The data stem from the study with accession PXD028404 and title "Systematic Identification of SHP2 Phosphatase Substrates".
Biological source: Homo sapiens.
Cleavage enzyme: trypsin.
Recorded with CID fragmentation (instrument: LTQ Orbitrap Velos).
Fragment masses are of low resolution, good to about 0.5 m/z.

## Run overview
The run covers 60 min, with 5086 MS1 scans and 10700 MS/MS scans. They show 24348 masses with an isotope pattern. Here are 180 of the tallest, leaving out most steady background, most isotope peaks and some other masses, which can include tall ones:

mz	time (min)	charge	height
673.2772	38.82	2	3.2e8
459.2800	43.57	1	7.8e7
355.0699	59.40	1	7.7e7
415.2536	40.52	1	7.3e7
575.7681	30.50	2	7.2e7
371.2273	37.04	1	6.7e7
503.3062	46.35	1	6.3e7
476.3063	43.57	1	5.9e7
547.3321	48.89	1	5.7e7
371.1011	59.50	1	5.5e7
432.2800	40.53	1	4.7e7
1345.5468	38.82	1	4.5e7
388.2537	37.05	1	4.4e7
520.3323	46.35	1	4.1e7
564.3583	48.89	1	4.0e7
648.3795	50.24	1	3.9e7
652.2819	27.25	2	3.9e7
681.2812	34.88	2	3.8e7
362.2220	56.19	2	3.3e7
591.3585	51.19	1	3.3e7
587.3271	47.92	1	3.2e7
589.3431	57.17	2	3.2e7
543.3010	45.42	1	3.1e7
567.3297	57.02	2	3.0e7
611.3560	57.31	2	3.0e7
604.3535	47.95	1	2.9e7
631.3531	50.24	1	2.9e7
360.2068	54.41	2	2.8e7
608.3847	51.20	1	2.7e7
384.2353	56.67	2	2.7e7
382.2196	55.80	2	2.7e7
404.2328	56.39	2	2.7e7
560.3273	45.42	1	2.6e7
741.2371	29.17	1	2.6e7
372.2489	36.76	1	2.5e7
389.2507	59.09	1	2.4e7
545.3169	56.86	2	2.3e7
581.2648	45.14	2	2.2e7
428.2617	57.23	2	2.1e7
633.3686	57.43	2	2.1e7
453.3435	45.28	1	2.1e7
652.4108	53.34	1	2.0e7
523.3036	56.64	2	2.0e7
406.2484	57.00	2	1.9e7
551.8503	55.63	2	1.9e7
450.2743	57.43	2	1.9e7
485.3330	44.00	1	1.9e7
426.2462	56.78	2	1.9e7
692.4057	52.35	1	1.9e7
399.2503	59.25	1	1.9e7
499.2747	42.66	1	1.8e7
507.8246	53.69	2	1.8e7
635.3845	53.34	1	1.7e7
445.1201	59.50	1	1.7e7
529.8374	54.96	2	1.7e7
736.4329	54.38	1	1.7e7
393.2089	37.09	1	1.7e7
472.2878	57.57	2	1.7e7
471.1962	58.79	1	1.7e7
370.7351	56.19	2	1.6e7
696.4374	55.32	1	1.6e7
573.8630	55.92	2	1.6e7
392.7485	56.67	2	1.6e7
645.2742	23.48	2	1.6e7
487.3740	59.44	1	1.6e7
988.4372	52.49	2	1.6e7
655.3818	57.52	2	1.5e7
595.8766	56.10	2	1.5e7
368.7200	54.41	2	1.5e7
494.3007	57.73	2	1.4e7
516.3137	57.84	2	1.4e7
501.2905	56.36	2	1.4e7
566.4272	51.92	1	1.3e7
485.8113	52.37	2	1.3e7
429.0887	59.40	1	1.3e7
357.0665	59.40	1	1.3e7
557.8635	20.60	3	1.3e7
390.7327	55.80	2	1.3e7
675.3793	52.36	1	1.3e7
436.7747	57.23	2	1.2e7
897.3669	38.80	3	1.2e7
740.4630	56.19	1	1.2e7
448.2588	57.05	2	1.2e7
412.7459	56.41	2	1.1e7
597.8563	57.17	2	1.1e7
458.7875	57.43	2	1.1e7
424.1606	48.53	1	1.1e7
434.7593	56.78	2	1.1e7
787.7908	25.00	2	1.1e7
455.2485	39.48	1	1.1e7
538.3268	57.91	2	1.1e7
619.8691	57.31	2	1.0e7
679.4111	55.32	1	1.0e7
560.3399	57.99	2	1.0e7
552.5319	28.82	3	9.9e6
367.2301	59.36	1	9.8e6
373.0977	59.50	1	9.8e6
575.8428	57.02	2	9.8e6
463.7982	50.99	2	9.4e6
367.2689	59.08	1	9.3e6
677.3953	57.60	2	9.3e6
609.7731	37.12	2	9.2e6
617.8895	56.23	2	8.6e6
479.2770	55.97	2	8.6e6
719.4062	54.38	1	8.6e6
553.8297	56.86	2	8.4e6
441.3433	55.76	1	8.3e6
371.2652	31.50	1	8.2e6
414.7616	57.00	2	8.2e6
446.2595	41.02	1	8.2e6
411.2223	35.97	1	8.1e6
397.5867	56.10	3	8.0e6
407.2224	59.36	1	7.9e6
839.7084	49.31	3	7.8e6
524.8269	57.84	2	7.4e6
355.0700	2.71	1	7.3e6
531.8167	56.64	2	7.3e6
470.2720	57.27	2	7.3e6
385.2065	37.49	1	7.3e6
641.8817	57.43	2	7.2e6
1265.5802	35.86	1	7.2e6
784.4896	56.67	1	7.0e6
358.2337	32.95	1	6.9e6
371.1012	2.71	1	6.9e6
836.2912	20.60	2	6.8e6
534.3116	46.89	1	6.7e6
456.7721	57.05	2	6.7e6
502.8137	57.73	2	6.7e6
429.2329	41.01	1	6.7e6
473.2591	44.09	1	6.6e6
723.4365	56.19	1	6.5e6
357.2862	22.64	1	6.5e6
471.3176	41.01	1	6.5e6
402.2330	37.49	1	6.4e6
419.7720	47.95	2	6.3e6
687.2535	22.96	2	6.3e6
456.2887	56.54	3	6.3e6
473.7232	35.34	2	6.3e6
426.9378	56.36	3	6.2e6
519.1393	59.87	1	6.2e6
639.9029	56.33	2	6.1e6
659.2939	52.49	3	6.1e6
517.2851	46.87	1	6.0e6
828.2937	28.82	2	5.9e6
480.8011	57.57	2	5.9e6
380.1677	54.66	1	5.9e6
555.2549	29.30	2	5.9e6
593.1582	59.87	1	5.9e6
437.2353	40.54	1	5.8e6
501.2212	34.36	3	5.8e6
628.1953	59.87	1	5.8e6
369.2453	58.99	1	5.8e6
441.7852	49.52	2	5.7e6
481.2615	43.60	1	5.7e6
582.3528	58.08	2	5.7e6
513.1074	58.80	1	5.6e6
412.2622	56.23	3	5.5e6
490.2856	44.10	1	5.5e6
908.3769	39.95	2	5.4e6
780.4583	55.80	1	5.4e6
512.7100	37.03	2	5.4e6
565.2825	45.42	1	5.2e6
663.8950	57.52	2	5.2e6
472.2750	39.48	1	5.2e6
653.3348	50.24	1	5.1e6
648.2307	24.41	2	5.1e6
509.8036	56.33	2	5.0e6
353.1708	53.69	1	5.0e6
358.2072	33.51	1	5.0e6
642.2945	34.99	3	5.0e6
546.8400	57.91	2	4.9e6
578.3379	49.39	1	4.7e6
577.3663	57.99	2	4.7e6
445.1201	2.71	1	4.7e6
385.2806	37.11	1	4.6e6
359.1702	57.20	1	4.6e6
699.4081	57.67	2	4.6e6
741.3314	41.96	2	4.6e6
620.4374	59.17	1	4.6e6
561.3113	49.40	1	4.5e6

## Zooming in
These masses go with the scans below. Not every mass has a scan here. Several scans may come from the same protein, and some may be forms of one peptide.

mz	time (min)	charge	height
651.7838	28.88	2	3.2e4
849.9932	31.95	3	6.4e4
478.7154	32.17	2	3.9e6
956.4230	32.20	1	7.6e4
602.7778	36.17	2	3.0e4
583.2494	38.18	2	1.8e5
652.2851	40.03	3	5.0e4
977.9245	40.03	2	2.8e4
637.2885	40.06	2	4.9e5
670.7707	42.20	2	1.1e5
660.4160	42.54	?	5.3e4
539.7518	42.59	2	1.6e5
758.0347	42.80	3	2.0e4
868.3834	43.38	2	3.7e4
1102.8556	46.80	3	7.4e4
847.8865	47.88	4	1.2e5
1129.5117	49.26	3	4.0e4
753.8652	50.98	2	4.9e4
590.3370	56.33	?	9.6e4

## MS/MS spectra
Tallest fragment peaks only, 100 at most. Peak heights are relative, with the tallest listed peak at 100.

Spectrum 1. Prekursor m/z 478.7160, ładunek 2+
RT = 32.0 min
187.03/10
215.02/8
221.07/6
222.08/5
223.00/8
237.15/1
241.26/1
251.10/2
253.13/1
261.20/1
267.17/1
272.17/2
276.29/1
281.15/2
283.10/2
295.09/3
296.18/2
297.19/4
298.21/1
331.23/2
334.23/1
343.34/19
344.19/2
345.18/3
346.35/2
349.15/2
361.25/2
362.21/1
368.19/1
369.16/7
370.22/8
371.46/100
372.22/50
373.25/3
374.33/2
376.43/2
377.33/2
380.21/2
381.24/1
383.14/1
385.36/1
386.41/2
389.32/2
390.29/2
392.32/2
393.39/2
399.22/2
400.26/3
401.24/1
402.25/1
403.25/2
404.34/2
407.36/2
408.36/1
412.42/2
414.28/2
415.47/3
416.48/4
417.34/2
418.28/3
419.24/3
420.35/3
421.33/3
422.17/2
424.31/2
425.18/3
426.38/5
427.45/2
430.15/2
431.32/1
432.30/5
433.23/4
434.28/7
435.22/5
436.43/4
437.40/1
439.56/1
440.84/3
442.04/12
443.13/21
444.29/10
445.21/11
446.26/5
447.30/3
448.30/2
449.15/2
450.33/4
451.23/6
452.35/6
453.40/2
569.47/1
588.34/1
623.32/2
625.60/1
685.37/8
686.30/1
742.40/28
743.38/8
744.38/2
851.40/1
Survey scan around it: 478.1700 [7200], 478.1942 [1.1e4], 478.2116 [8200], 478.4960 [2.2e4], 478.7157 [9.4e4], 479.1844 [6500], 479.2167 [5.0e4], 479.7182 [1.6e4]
Peptide: DVGPY[Phospho]GIR
Probability: 0.90
Interpreted peaks: 187.03 = a2, 215.02 = b2, 343.34 = y5++, 345.18 = y3, 369.16 = b4, 371.46 = y6++, 685.37 = y5, 686.30 = y5 isotope, 742.40 = y6, 743.38 = y6 isotope

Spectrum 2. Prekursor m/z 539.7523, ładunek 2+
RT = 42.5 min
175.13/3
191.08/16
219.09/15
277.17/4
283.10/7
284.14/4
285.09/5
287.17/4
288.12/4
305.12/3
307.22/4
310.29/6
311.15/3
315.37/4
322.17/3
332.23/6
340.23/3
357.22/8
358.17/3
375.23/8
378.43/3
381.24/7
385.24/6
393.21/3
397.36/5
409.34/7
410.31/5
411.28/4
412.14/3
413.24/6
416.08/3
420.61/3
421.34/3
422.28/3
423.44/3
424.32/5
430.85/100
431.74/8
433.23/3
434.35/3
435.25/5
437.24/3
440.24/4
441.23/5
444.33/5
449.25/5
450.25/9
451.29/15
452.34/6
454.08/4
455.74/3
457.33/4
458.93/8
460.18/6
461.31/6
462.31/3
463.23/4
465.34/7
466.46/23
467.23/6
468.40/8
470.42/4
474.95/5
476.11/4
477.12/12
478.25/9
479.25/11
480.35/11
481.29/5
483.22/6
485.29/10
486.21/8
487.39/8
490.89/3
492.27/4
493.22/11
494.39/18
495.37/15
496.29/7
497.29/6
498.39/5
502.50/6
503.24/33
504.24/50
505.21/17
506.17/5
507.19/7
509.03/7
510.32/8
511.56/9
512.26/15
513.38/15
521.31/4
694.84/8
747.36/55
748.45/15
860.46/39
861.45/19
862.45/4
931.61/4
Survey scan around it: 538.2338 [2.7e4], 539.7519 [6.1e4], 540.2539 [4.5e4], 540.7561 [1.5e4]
Peptide: FAIY[Phospho]ETVR
Probability: 0.98
Interpreted peaks: 175.13 = y1, 191.08 = a2, 219.09 = b2, 332.23 = b3, 375.23 = y3, 430.85 = y6++, 466.46 = y7++, 504.24 = y4, 505.21 = y4 isotope, 747.36 = y5, 748.45 = y5 isotope, 860.46 = y6, 861.45 = y6 isotope

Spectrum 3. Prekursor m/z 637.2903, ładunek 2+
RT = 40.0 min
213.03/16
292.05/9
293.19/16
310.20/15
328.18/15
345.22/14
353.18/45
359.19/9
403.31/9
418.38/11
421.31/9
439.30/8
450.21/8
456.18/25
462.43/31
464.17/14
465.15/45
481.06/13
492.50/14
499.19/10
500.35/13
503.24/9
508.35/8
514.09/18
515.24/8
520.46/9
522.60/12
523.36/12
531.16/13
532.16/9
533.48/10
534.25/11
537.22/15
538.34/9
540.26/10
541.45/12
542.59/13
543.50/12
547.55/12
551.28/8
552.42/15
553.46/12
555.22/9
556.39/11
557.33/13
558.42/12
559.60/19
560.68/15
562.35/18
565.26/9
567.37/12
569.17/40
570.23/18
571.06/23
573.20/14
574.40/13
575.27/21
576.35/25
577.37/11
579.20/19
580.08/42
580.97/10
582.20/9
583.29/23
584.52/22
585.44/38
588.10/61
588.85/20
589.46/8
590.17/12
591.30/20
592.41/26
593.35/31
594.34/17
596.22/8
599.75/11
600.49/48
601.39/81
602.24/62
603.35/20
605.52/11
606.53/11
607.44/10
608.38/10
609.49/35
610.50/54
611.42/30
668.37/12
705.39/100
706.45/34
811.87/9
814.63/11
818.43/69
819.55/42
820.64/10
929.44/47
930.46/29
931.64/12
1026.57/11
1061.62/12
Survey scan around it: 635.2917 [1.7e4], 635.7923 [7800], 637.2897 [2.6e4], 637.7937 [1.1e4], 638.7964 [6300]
Peptide: DPDQLY[Phospho]TTLK
Probability: 0.90
Interpreted peaks: 213.03 = b2, 310.20 = b3-H2O, 328.18 = b3, 353.18 = y5++, 456.18 = b4, 462.43 = y4, 551.28 = b5-H2O, 569.17 = b5, 570.23 = b5 isotope, 580.08 = y9++, 705.39 = y5, 706.45 = y5 isotope, 818.43 = y6, 819.55 = y6 isotope, 1061.62 = y8

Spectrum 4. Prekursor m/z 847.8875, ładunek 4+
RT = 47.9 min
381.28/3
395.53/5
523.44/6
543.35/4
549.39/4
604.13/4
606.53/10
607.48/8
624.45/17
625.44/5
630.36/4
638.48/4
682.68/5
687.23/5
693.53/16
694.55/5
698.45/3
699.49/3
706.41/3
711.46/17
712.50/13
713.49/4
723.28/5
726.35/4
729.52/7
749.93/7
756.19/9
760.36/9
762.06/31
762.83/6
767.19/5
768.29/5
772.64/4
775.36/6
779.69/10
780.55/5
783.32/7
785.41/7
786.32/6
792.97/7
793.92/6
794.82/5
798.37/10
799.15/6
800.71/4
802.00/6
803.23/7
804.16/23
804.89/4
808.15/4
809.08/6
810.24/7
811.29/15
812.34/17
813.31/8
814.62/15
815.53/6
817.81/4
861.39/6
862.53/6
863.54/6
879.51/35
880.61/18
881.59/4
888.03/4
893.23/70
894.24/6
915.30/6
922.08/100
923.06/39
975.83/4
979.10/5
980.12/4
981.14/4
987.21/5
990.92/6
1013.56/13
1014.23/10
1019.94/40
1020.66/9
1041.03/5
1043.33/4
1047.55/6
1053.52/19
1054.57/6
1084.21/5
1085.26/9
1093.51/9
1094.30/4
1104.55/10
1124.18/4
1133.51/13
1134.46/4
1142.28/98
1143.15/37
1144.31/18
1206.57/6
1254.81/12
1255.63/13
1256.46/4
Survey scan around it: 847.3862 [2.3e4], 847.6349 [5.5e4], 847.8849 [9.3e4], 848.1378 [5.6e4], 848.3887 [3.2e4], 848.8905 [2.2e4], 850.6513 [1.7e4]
Peptide: TQTPPVSPAPQPTEERLPSS[Phospho]PVY[Phospho]EDAASFK as its M+2 isotope
Probability: 0.70
Runners-up: TQTPPVSPAPQPTEERLPS[Phospho]SPVY[Phospho]EDAASFK as its M+2 isotope (0.15)
Interpreted peaks (first sequence): 381.28 = y3, 523.44 = y5, 606.53 = b6-H2O, 624.45 = b6, 625.44 = b6 isotope, 693.53 = b7-H2O, 694.55 = b7-H2O isotope, 711.46 = b7, 762.06 = y19+++, 779.69 = y13++, 879.51 = b9, 880.61 = b9 isotope, 922.08 = y24+++, 1019.94 = y27+++, 1053.52 = y28+++, 1093.51 = y18++, 1104.55 = b11, 1142.28 = y19++, 1206.57 = y10, 1254.81 = y21++

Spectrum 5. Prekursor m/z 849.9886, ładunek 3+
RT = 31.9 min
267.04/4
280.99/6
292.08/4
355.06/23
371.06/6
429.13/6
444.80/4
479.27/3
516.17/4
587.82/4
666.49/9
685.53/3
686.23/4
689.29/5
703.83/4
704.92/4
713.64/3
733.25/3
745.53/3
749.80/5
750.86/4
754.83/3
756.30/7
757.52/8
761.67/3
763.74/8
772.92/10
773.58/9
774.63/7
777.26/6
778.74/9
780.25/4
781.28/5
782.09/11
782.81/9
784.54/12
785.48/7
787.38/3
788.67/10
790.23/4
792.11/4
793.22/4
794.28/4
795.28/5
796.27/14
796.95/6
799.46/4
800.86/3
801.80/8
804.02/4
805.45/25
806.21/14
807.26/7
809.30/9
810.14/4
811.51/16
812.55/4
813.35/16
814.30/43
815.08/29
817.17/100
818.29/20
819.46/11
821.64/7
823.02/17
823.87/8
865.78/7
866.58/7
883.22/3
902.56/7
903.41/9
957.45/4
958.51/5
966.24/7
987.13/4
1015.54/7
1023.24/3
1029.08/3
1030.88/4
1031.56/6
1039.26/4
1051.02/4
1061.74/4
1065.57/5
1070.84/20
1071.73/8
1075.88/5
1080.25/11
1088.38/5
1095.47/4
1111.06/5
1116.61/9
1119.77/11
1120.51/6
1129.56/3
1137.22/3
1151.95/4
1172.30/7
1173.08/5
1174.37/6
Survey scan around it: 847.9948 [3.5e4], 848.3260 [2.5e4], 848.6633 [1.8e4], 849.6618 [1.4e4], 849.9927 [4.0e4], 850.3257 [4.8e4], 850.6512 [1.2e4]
Peptide: Y[Phospho]QEDSDPERS[Phospho]DYEEQQLQK as its M+1 isotope
Probability: 0.50
Runners-up: Y[Phospho]QEDSDPERSDY[Phospho]EEQQLQK as its M+1 isotope (0.10); Y[Phospho]QEDS[Phospho]DPERSDYEEQQLQK as its M+1 isotope (0.10); YQEDS[Phospho]DPERSDY[Phospho]EEQQLQK as its M+1 isotope (0.10)
Interpreted peaks (first sequence): 355.06 = b2-NH3, 773.58 = y6, 814.30 = b12-H2O++, 902.56 = y7, 903.41 = b14-H3PO4++, 1031.56 = b16-H3PO4++, 1065.57 = y8, 1151.95 = b18-H3PO4++

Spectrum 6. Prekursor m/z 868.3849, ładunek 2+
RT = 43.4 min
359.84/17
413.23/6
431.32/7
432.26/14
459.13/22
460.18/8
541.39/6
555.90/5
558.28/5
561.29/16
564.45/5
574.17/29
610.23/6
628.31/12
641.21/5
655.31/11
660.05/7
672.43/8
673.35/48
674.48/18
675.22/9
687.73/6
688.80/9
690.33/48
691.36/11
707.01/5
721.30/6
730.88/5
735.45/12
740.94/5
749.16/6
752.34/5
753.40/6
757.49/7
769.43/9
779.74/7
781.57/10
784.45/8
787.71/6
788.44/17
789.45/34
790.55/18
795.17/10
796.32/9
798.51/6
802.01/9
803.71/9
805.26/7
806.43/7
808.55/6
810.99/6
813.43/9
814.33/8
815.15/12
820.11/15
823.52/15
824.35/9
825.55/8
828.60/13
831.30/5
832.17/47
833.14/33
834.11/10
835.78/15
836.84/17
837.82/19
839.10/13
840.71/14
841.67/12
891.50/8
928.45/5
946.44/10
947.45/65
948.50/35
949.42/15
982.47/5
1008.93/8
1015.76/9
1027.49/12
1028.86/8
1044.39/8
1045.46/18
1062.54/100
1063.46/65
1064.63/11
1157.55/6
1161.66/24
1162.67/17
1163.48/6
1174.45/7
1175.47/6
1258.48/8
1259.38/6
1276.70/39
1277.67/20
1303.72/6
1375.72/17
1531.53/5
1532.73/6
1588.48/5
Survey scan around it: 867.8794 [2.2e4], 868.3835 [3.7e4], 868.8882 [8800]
Peptide: no reliable match

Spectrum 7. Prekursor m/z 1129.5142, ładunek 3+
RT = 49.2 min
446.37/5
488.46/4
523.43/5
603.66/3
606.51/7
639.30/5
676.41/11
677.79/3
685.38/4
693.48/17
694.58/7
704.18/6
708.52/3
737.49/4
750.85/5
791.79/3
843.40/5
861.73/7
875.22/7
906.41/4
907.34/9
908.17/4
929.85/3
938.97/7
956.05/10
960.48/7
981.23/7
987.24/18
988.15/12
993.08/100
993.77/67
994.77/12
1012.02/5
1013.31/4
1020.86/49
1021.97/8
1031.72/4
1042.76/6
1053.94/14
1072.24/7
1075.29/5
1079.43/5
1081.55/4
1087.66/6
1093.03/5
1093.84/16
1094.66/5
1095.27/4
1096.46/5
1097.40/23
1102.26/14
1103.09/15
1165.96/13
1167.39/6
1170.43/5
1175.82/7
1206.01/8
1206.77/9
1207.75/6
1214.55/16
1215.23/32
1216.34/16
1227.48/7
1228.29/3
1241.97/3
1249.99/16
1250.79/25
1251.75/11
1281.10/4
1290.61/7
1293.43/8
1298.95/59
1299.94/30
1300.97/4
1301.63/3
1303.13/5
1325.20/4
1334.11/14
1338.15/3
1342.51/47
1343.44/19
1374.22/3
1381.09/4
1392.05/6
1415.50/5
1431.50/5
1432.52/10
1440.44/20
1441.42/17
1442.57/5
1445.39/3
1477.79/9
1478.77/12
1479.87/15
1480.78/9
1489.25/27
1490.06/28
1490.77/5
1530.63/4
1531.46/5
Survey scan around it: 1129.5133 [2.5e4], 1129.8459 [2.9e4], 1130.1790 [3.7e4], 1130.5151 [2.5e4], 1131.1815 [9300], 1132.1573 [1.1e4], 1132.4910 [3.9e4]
Peptide: TQT[Phospho]PPVSPAPQPTEERLPSSPVY[Phospho]EDAASFK
Probability: 0.65
Runners-up: T[Phospho]QTPPVSPAPQPTEERLPSSPVY[Phospho]EDAASFK (0.20)
Interpreted peaks (first sequence): 523.43 = y5, 693.48 = b7-H3PO4, 694.58 = b7-H3PO4 isotope, 704.18 = b6, 906.41 = b17-H3PO4++, 993.08 = y27+++, 1020.86 = y28-H3PO4+++, 1053.94 = y18++, 1102.26 = y19++, 1165.96 = y20++, 1214.55 = y21++, 1249.99 = y22++, 1293.43 = y11, 1298.95 = y23++, 1342.51 = y24++, 1432.52 = b25++, 1440.44 = y26++, 1477.79 = y13, 1479.87 = y27-H2O++

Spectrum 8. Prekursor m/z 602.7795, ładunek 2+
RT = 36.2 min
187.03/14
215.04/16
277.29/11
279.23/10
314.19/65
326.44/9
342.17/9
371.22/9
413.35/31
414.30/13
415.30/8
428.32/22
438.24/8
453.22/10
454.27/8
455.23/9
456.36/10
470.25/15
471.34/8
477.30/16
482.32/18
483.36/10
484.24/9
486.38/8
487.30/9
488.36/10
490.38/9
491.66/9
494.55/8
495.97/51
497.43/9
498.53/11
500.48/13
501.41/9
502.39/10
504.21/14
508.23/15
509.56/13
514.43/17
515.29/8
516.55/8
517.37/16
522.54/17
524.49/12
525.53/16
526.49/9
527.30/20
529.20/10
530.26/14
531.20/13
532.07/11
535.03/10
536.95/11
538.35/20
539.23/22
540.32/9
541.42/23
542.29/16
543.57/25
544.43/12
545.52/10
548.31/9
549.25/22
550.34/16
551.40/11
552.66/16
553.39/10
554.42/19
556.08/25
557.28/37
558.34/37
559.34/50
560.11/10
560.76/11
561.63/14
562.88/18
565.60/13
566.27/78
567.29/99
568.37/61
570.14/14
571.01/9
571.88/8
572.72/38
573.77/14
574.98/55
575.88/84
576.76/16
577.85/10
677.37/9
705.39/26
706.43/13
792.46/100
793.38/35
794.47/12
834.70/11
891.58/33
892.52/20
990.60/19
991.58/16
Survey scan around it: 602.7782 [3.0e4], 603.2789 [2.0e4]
Peptide: DVVVSVEY[Phospho]SK
Probability: 0.70
Runners-up: DVVVS[Phospho]VEYSK (0.15); DVVVSVEYS[Phospho]K (0.10)
Interpreted peaks (first sequence): 314.19 = b3, 413.35 = b4, 477.30 = y3, 482.32 = b5-H2O, 495.97 = y8++, 705.39 = y5, 706.43 = y5 isotope, 792.46 = y6, 793.38 = y6 isotope, 891.58 = y7, 892.52 = y7 isotope, 990.60 = y8

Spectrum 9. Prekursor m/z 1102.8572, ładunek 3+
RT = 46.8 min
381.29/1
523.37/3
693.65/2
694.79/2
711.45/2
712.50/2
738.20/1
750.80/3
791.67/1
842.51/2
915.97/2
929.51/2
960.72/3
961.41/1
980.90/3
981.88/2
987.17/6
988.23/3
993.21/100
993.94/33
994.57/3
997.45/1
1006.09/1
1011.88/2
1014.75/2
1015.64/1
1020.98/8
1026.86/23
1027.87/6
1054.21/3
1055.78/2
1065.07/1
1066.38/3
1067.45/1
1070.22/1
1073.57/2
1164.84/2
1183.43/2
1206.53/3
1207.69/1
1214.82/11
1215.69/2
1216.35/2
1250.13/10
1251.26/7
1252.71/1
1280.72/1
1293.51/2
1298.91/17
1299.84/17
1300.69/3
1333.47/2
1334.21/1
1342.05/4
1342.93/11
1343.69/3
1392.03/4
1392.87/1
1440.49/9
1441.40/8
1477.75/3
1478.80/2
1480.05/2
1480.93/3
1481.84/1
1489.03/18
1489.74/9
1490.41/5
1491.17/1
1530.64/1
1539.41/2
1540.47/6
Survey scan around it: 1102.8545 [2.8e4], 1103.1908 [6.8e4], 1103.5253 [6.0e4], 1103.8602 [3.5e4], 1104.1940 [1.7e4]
Peptide: TQTPPVSPAPQPTEERLPSSPVY[Phospho]EDAASFK
Probability: 0.70
Runners-up: TQTPPVSPAPQPTEERLPSS[Phospho]PVYEDAASFK (0.15)
Interpreted peaks (first sequence): 523.37 = y5, 929.51 = y16-H2O++, 960.72 = y26+++, 993.21 = y27+++, 993.94 = y17-H2O++, 1020.98 = y28-NH3+++ or y28-H2O+++, 1026.86 = y28+++, 1206.53 = y10, 1207.69 = y10 isotope, 1214.82 = y21++, 1250.13 = y22++, 1298.91 = y23++, 1342.05 = y24++, 1440.49 = y26++, 1477.75 = y13, 1478.80 = y13 isotope, 1489.03 = y27++

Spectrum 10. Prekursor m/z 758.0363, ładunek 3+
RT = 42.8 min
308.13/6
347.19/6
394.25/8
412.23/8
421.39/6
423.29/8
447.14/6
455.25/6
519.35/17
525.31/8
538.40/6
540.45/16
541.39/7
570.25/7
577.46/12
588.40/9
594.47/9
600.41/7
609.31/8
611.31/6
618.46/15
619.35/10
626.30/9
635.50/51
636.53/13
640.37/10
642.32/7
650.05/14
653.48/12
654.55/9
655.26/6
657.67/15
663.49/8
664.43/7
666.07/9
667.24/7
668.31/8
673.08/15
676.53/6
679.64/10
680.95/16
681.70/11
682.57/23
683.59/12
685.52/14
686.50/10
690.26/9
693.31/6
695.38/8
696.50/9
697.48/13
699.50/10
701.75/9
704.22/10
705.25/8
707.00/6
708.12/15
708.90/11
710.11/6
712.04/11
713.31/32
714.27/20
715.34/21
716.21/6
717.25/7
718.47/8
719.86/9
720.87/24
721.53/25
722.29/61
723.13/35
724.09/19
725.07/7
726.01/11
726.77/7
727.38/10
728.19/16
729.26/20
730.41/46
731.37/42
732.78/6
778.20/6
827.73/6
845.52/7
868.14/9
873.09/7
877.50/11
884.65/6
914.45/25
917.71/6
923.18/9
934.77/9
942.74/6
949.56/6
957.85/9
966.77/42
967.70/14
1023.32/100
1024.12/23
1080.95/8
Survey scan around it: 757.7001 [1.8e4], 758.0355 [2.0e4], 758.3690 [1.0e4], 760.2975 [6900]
Peptide: LLLSEEQRVDY[Phospho]VQVDEQK as its M+1 isotope
Probability: 0.60
Interpreted peaks: 519.35 = y4, 538.40 = b5-H2O, 618.46 = y5, 685.52 = b6, 845.52 = y7, 923.18 = y14++, 934.77 = b15++, 966.77 = y15++, 1023.32 = y16++

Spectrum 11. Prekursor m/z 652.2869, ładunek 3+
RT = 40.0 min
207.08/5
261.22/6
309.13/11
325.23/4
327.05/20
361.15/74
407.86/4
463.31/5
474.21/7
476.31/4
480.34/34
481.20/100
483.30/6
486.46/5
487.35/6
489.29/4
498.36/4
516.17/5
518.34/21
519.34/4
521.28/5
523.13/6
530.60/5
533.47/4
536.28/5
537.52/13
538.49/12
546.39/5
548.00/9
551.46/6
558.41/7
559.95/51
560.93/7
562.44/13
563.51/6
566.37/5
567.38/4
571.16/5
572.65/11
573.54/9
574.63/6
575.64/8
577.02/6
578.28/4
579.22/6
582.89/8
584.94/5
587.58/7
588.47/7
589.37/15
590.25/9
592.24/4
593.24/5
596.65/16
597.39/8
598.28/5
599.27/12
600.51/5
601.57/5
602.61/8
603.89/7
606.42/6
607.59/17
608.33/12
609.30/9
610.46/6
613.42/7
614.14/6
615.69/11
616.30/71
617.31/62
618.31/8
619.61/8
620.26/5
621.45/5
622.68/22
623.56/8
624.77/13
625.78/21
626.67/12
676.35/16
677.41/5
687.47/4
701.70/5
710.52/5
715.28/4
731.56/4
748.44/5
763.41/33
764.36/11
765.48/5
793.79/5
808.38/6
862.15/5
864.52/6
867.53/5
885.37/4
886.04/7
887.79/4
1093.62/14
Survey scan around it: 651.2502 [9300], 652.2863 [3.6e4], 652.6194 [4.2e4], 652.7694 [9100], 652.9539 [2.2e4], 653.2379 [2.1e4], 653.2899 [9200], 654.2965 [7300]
Peptide: NASTFEDVTQVSSAY[Phospho]QK
Probability: 0.90
Interpreted peaks: 518.34 = y3, 519.34 = y3 isotope, 521.28 = b5, 537.52 = y9-H2O++, 546.39 = y9++, 589.37 = y4, 676.35 = y5, 677.41 = y5 isotope, 763.41 = y6, 764.36 = y6 isotope, 864.52 = b8, 1093.62 = b10

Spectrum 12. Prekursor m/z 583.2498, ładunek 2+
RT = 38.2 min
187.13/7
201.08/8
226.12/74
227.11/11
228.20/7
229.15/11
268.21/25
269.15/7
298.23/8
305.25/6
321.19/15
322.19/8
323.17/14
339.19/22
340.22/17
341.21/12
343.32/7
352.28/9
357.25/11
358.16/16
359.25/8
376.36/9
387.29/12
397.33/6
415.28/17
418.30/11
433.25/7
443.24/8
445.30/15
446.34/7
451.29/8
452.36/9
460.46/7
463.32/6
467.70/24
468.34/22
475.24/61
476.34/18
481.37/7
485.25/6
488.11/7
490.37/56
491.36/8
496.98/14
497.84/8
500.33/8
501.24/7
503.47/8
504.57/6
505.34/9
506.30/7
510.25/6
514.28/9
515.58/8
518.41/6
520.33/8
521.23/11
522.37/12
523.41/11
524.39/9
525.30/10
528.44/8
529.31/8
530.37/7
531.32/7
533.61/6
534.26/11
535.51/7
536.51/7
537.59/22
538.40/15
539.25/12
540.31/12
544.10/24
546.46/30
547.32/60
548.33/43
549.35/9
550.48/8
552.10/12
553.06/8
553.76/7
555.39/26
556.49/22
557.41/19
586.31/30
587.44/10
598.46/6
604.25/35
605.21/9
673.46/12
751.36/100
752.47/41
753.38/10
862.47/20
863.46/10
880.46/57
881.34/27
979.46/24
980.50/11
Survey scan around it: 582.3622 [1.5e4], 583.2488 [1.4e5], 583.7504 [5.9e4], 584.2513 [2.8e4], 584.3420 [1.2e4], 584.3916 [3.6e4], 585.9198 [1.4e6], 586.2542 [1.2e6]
Peptide: VSVEFEGY[Phospho]R
Probability: 0.99
Interpreted peaks: 187.13 = b2, 268.21 = b3-H2O, 376.36 = y5++, 397.33 = b4-H2O, 415.28 = b4, 418.30 = y2, 475.24 = y3, 476.34 = y3 isotope, 490.37 = y7++, 586.31 = y4-H2O, 587.44 = y4-H2O isotope, 604.25 = y4, 605.21 = y4 isotope, 673.46 = b6-H2O, 751.36 = y5, 752.47 = y5 isotope, 880.46 = y6, 881.34 = y6 isotope, 979.46 = y7, 980.50 = y7 isotope

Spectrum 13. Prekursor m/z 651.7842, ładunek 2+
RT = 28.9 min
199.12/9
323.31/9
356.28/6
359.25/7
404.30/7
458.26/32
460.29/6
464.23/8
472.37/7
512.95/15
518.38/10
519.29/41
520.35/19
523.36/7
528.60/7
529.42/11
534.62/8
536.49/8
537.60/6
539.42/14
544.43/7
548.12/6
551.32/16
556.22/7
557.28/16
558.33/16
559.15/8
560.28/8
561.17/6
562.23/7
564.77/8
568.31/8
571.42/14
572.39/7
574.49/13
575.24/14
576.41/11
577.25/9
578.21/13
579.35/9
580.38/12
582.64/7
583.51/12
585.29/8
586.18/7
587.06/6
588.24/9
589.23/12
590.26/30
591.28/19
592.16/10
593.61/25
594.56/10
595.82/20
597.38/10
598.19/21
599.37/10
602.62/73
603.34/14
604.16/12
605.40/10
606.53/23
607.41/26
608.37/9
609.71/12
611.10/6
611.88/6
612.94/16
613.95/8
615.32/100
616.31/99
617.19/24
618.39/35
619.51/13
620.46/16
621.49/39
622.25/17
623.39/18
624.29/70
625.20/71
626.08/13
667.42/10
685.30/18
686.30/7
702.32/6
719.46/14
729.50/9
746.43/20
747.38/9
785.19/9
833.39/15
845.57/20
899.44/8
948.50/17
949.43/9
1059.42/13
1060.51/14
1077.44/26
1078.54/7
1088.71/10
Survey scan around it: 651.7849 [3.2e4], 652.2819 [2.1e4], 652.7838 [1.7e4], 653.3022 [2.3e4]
Peptide: VDY[Phospho]VQVDEQK
Probability: 0.99
Interpreted peaks: 404.30 = y3, 458.26 = b3, 519.29 = y4, 520.35 = y4 isotope, 557.28 = b4, 602.62 = y9++, 618.39 = y5, 619.51 = y5 isotope, 685.30 = b5, 686.30 = b5 isotope, 746.43 = y6, 747.38 = y6 isotope, 845.57 = y7, 899.44 = b7

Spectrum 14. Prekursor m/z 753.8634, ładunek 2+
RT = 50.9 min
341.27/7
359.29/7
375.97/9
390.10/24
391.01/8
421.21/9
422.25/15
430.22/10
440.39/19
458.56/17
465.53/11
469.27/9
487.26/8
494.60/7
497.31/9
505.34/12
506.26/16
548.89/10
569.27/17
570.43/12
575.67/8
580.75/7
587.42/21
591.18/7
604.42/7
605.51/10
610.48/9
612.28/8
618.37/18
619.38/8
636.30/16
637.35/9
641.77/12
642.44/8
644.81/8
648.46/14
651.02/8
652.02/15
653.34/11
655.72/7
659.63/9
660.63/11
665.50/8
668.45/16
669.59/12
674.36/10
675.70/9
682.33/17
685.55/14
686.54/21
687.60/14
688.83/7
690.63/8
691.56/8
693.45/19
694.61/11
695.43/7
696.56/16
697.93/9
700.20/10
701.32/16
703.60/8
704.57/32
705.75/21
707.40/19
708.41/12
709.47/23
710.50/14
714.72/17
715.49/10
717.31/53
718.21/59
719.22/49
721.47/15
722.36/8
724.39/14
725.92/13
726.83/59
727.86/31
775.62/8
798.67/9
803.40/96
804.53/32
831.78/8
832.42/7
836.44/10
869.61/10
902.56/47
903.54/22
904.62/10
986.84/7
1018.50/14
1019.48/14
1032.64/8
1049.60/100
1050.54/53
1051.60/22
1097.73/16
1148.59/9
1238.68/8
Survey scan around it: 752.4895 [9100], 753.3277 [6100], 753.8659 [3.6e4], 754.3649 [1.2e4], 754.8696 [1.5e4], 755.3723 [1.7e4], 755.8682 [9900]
Peptide: LGSTVFVANLDY[Phospho]K
Probability: 0.99
Interpreted peaks: 341.27 = b4-H2O, 359.29 = b4, 440.39 = b5-H2O, 487.26 = y3-H2O, 505.34 = y3, 587.42 = b6-H2O, 605.51 = b6, 618.37 = y4, 619.38 = y4 isotope, 686.54 = b7-H2O, 704.57 = b7, 775.62 = b8, 803.40 = y6, 804.53 = y6 isotope, 902.56 = y7, 903.54 = y7 isotope, 1032.64 = y8-NH3, 1049.60 = y8, 1050.54 = y8 isotope, 1148.59 = y9

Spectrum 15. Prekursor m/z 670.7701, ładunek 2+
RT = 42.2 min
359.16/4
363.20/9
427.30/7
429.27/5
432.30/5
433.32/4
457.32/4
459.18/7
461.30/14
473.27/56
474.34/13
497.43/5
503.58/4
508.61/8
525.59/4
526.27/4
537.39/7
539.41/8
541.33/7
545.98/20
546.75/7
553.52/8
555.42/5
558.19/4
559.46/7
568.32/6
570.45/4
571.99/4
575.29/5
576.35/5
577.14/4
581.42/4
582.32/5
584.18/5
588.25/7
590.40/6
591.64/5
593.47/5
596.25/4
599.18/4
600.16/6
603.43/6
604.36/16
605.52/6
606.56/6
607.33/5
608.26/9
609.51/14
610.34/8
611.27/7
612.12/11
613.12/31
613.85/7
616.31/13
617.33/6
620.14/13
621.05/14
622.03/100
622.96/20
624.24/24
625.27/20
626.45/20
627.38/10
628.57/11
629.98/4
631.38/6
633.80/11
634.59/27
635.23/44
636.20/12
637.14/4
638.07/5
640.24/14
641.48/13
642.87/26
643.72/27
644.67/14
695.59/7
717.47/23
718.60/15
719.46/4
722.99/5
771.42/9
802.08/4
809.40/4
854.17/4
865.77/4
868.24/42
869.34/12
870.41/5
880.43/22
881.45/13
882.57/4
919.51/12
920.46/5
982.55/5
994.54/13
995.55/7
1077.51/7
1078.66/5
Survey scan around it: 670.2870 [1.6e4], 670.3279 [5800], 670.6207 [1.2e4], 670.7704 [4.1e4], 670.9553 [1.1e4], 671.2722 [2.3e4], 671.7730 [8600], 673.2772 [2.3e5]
Peptide: RTTNPFYNT[Phospho]M[Oxidation]
Probability: 0.99
Interpreted peaks: 363.20 = y3-H3PO4, 461.30 = y3, 473.27 = b4, 474.34 = b4 isotope, 526.27 = y4-H3PO4, 539.41 = b9-H3PO4++, 570.45 = b5, 622.03 = prec-H3PO4++, 624.24 = y4, 717.47 = b6, 771.42 = y5, 868.24 = y6, 869.34 = y6 isotope, 880.43 = b7, 881.45 = b7 isotope, 994.54 = b8, 995.55 = b8 isotope, 1077.51 = b9-H3PO4, 1078.66 = b9-H3PO4 isotope

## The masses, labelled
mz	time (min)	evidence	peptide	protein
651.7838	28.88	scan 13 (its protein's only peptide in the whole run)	VDY[Phospho]VQVDEQK	GAB3 (rests on one peptide)
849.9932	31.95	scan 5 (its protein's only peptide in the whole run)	Y[Phospho]QEDSDPERS[Phospho]DYEEQQLQK as its M+1 isotope (site uncertain)	ALKBH5 (rests on one peptide)
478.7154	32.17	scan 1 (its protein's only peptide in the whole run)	DVGPY[Phospho]GIR	BPTF (rests on one peptide)
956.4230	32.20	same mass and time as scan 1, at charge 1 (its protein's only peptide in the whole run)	DVGPY[Phospho]GIR	BPTF (rests on one peptide)
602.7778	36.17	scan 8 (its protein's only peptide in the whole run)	DVVVSVEY[Phospho]SK (site uncertain)	SLC12A2 (rests on one peptide)
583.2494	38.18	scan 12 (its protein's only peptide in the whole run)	VSVEFEGY[Phospho]R	TRMT1L (rests on one peptide)
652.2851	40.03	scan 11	NASTFEDVTQVSSAY[Phospho]QK	CTTN
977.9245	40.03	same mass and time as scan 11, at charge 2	NASTFEDVTQVSSAY[Phospho]QK	CTTN
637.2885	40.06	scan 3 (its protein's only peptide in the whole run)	DPDQLY[Phospho]TTLK	KAT2A (rests on one peptide)
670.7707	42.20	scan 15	RTTNPFYNT[Phospho]M[Oxidation]	SSH2
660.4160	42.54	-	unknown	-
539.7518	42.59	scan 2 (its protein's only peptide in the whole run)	FAIY[Phospho]ETVR	SLC25A10 (rests on one peptide)
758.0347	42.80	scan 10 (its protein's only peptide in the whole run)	LLLSEEQRVDY[Phospho]VQVDEQK as its M+1 isotope (uncertain)	GAB3, if the peptide is right (rests on one peptide)
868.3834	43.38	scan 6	unknown	-
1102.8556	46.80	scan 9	TQTPPVSPAPQPTEERLPSSPVY[Phospho]EDAASFK (site uncertain)	CTTN
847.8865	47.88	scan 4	TQTPPVSPAPQPTEERLPSS[Phospho]PVY[Phospho]EDAASFK as its M+2 isotope (site uncertain)	CTTN
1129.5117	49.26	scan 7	TQT[Phospho]PPVSPAPQPTEERLPSSPVY[Phospho]EDAASFK (site uncertain)	CTTN
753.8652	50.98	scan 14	LGSTVFVANLDY[Phospho]K	HNRNPM
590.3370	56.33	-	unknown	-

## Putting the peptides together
- Scans 4, 7, 9 and 11: 2 peptides of Src substrate cortactin (CTTN, Q14247). These scans cover residues 320-336 and 399-428 of its 550 residues.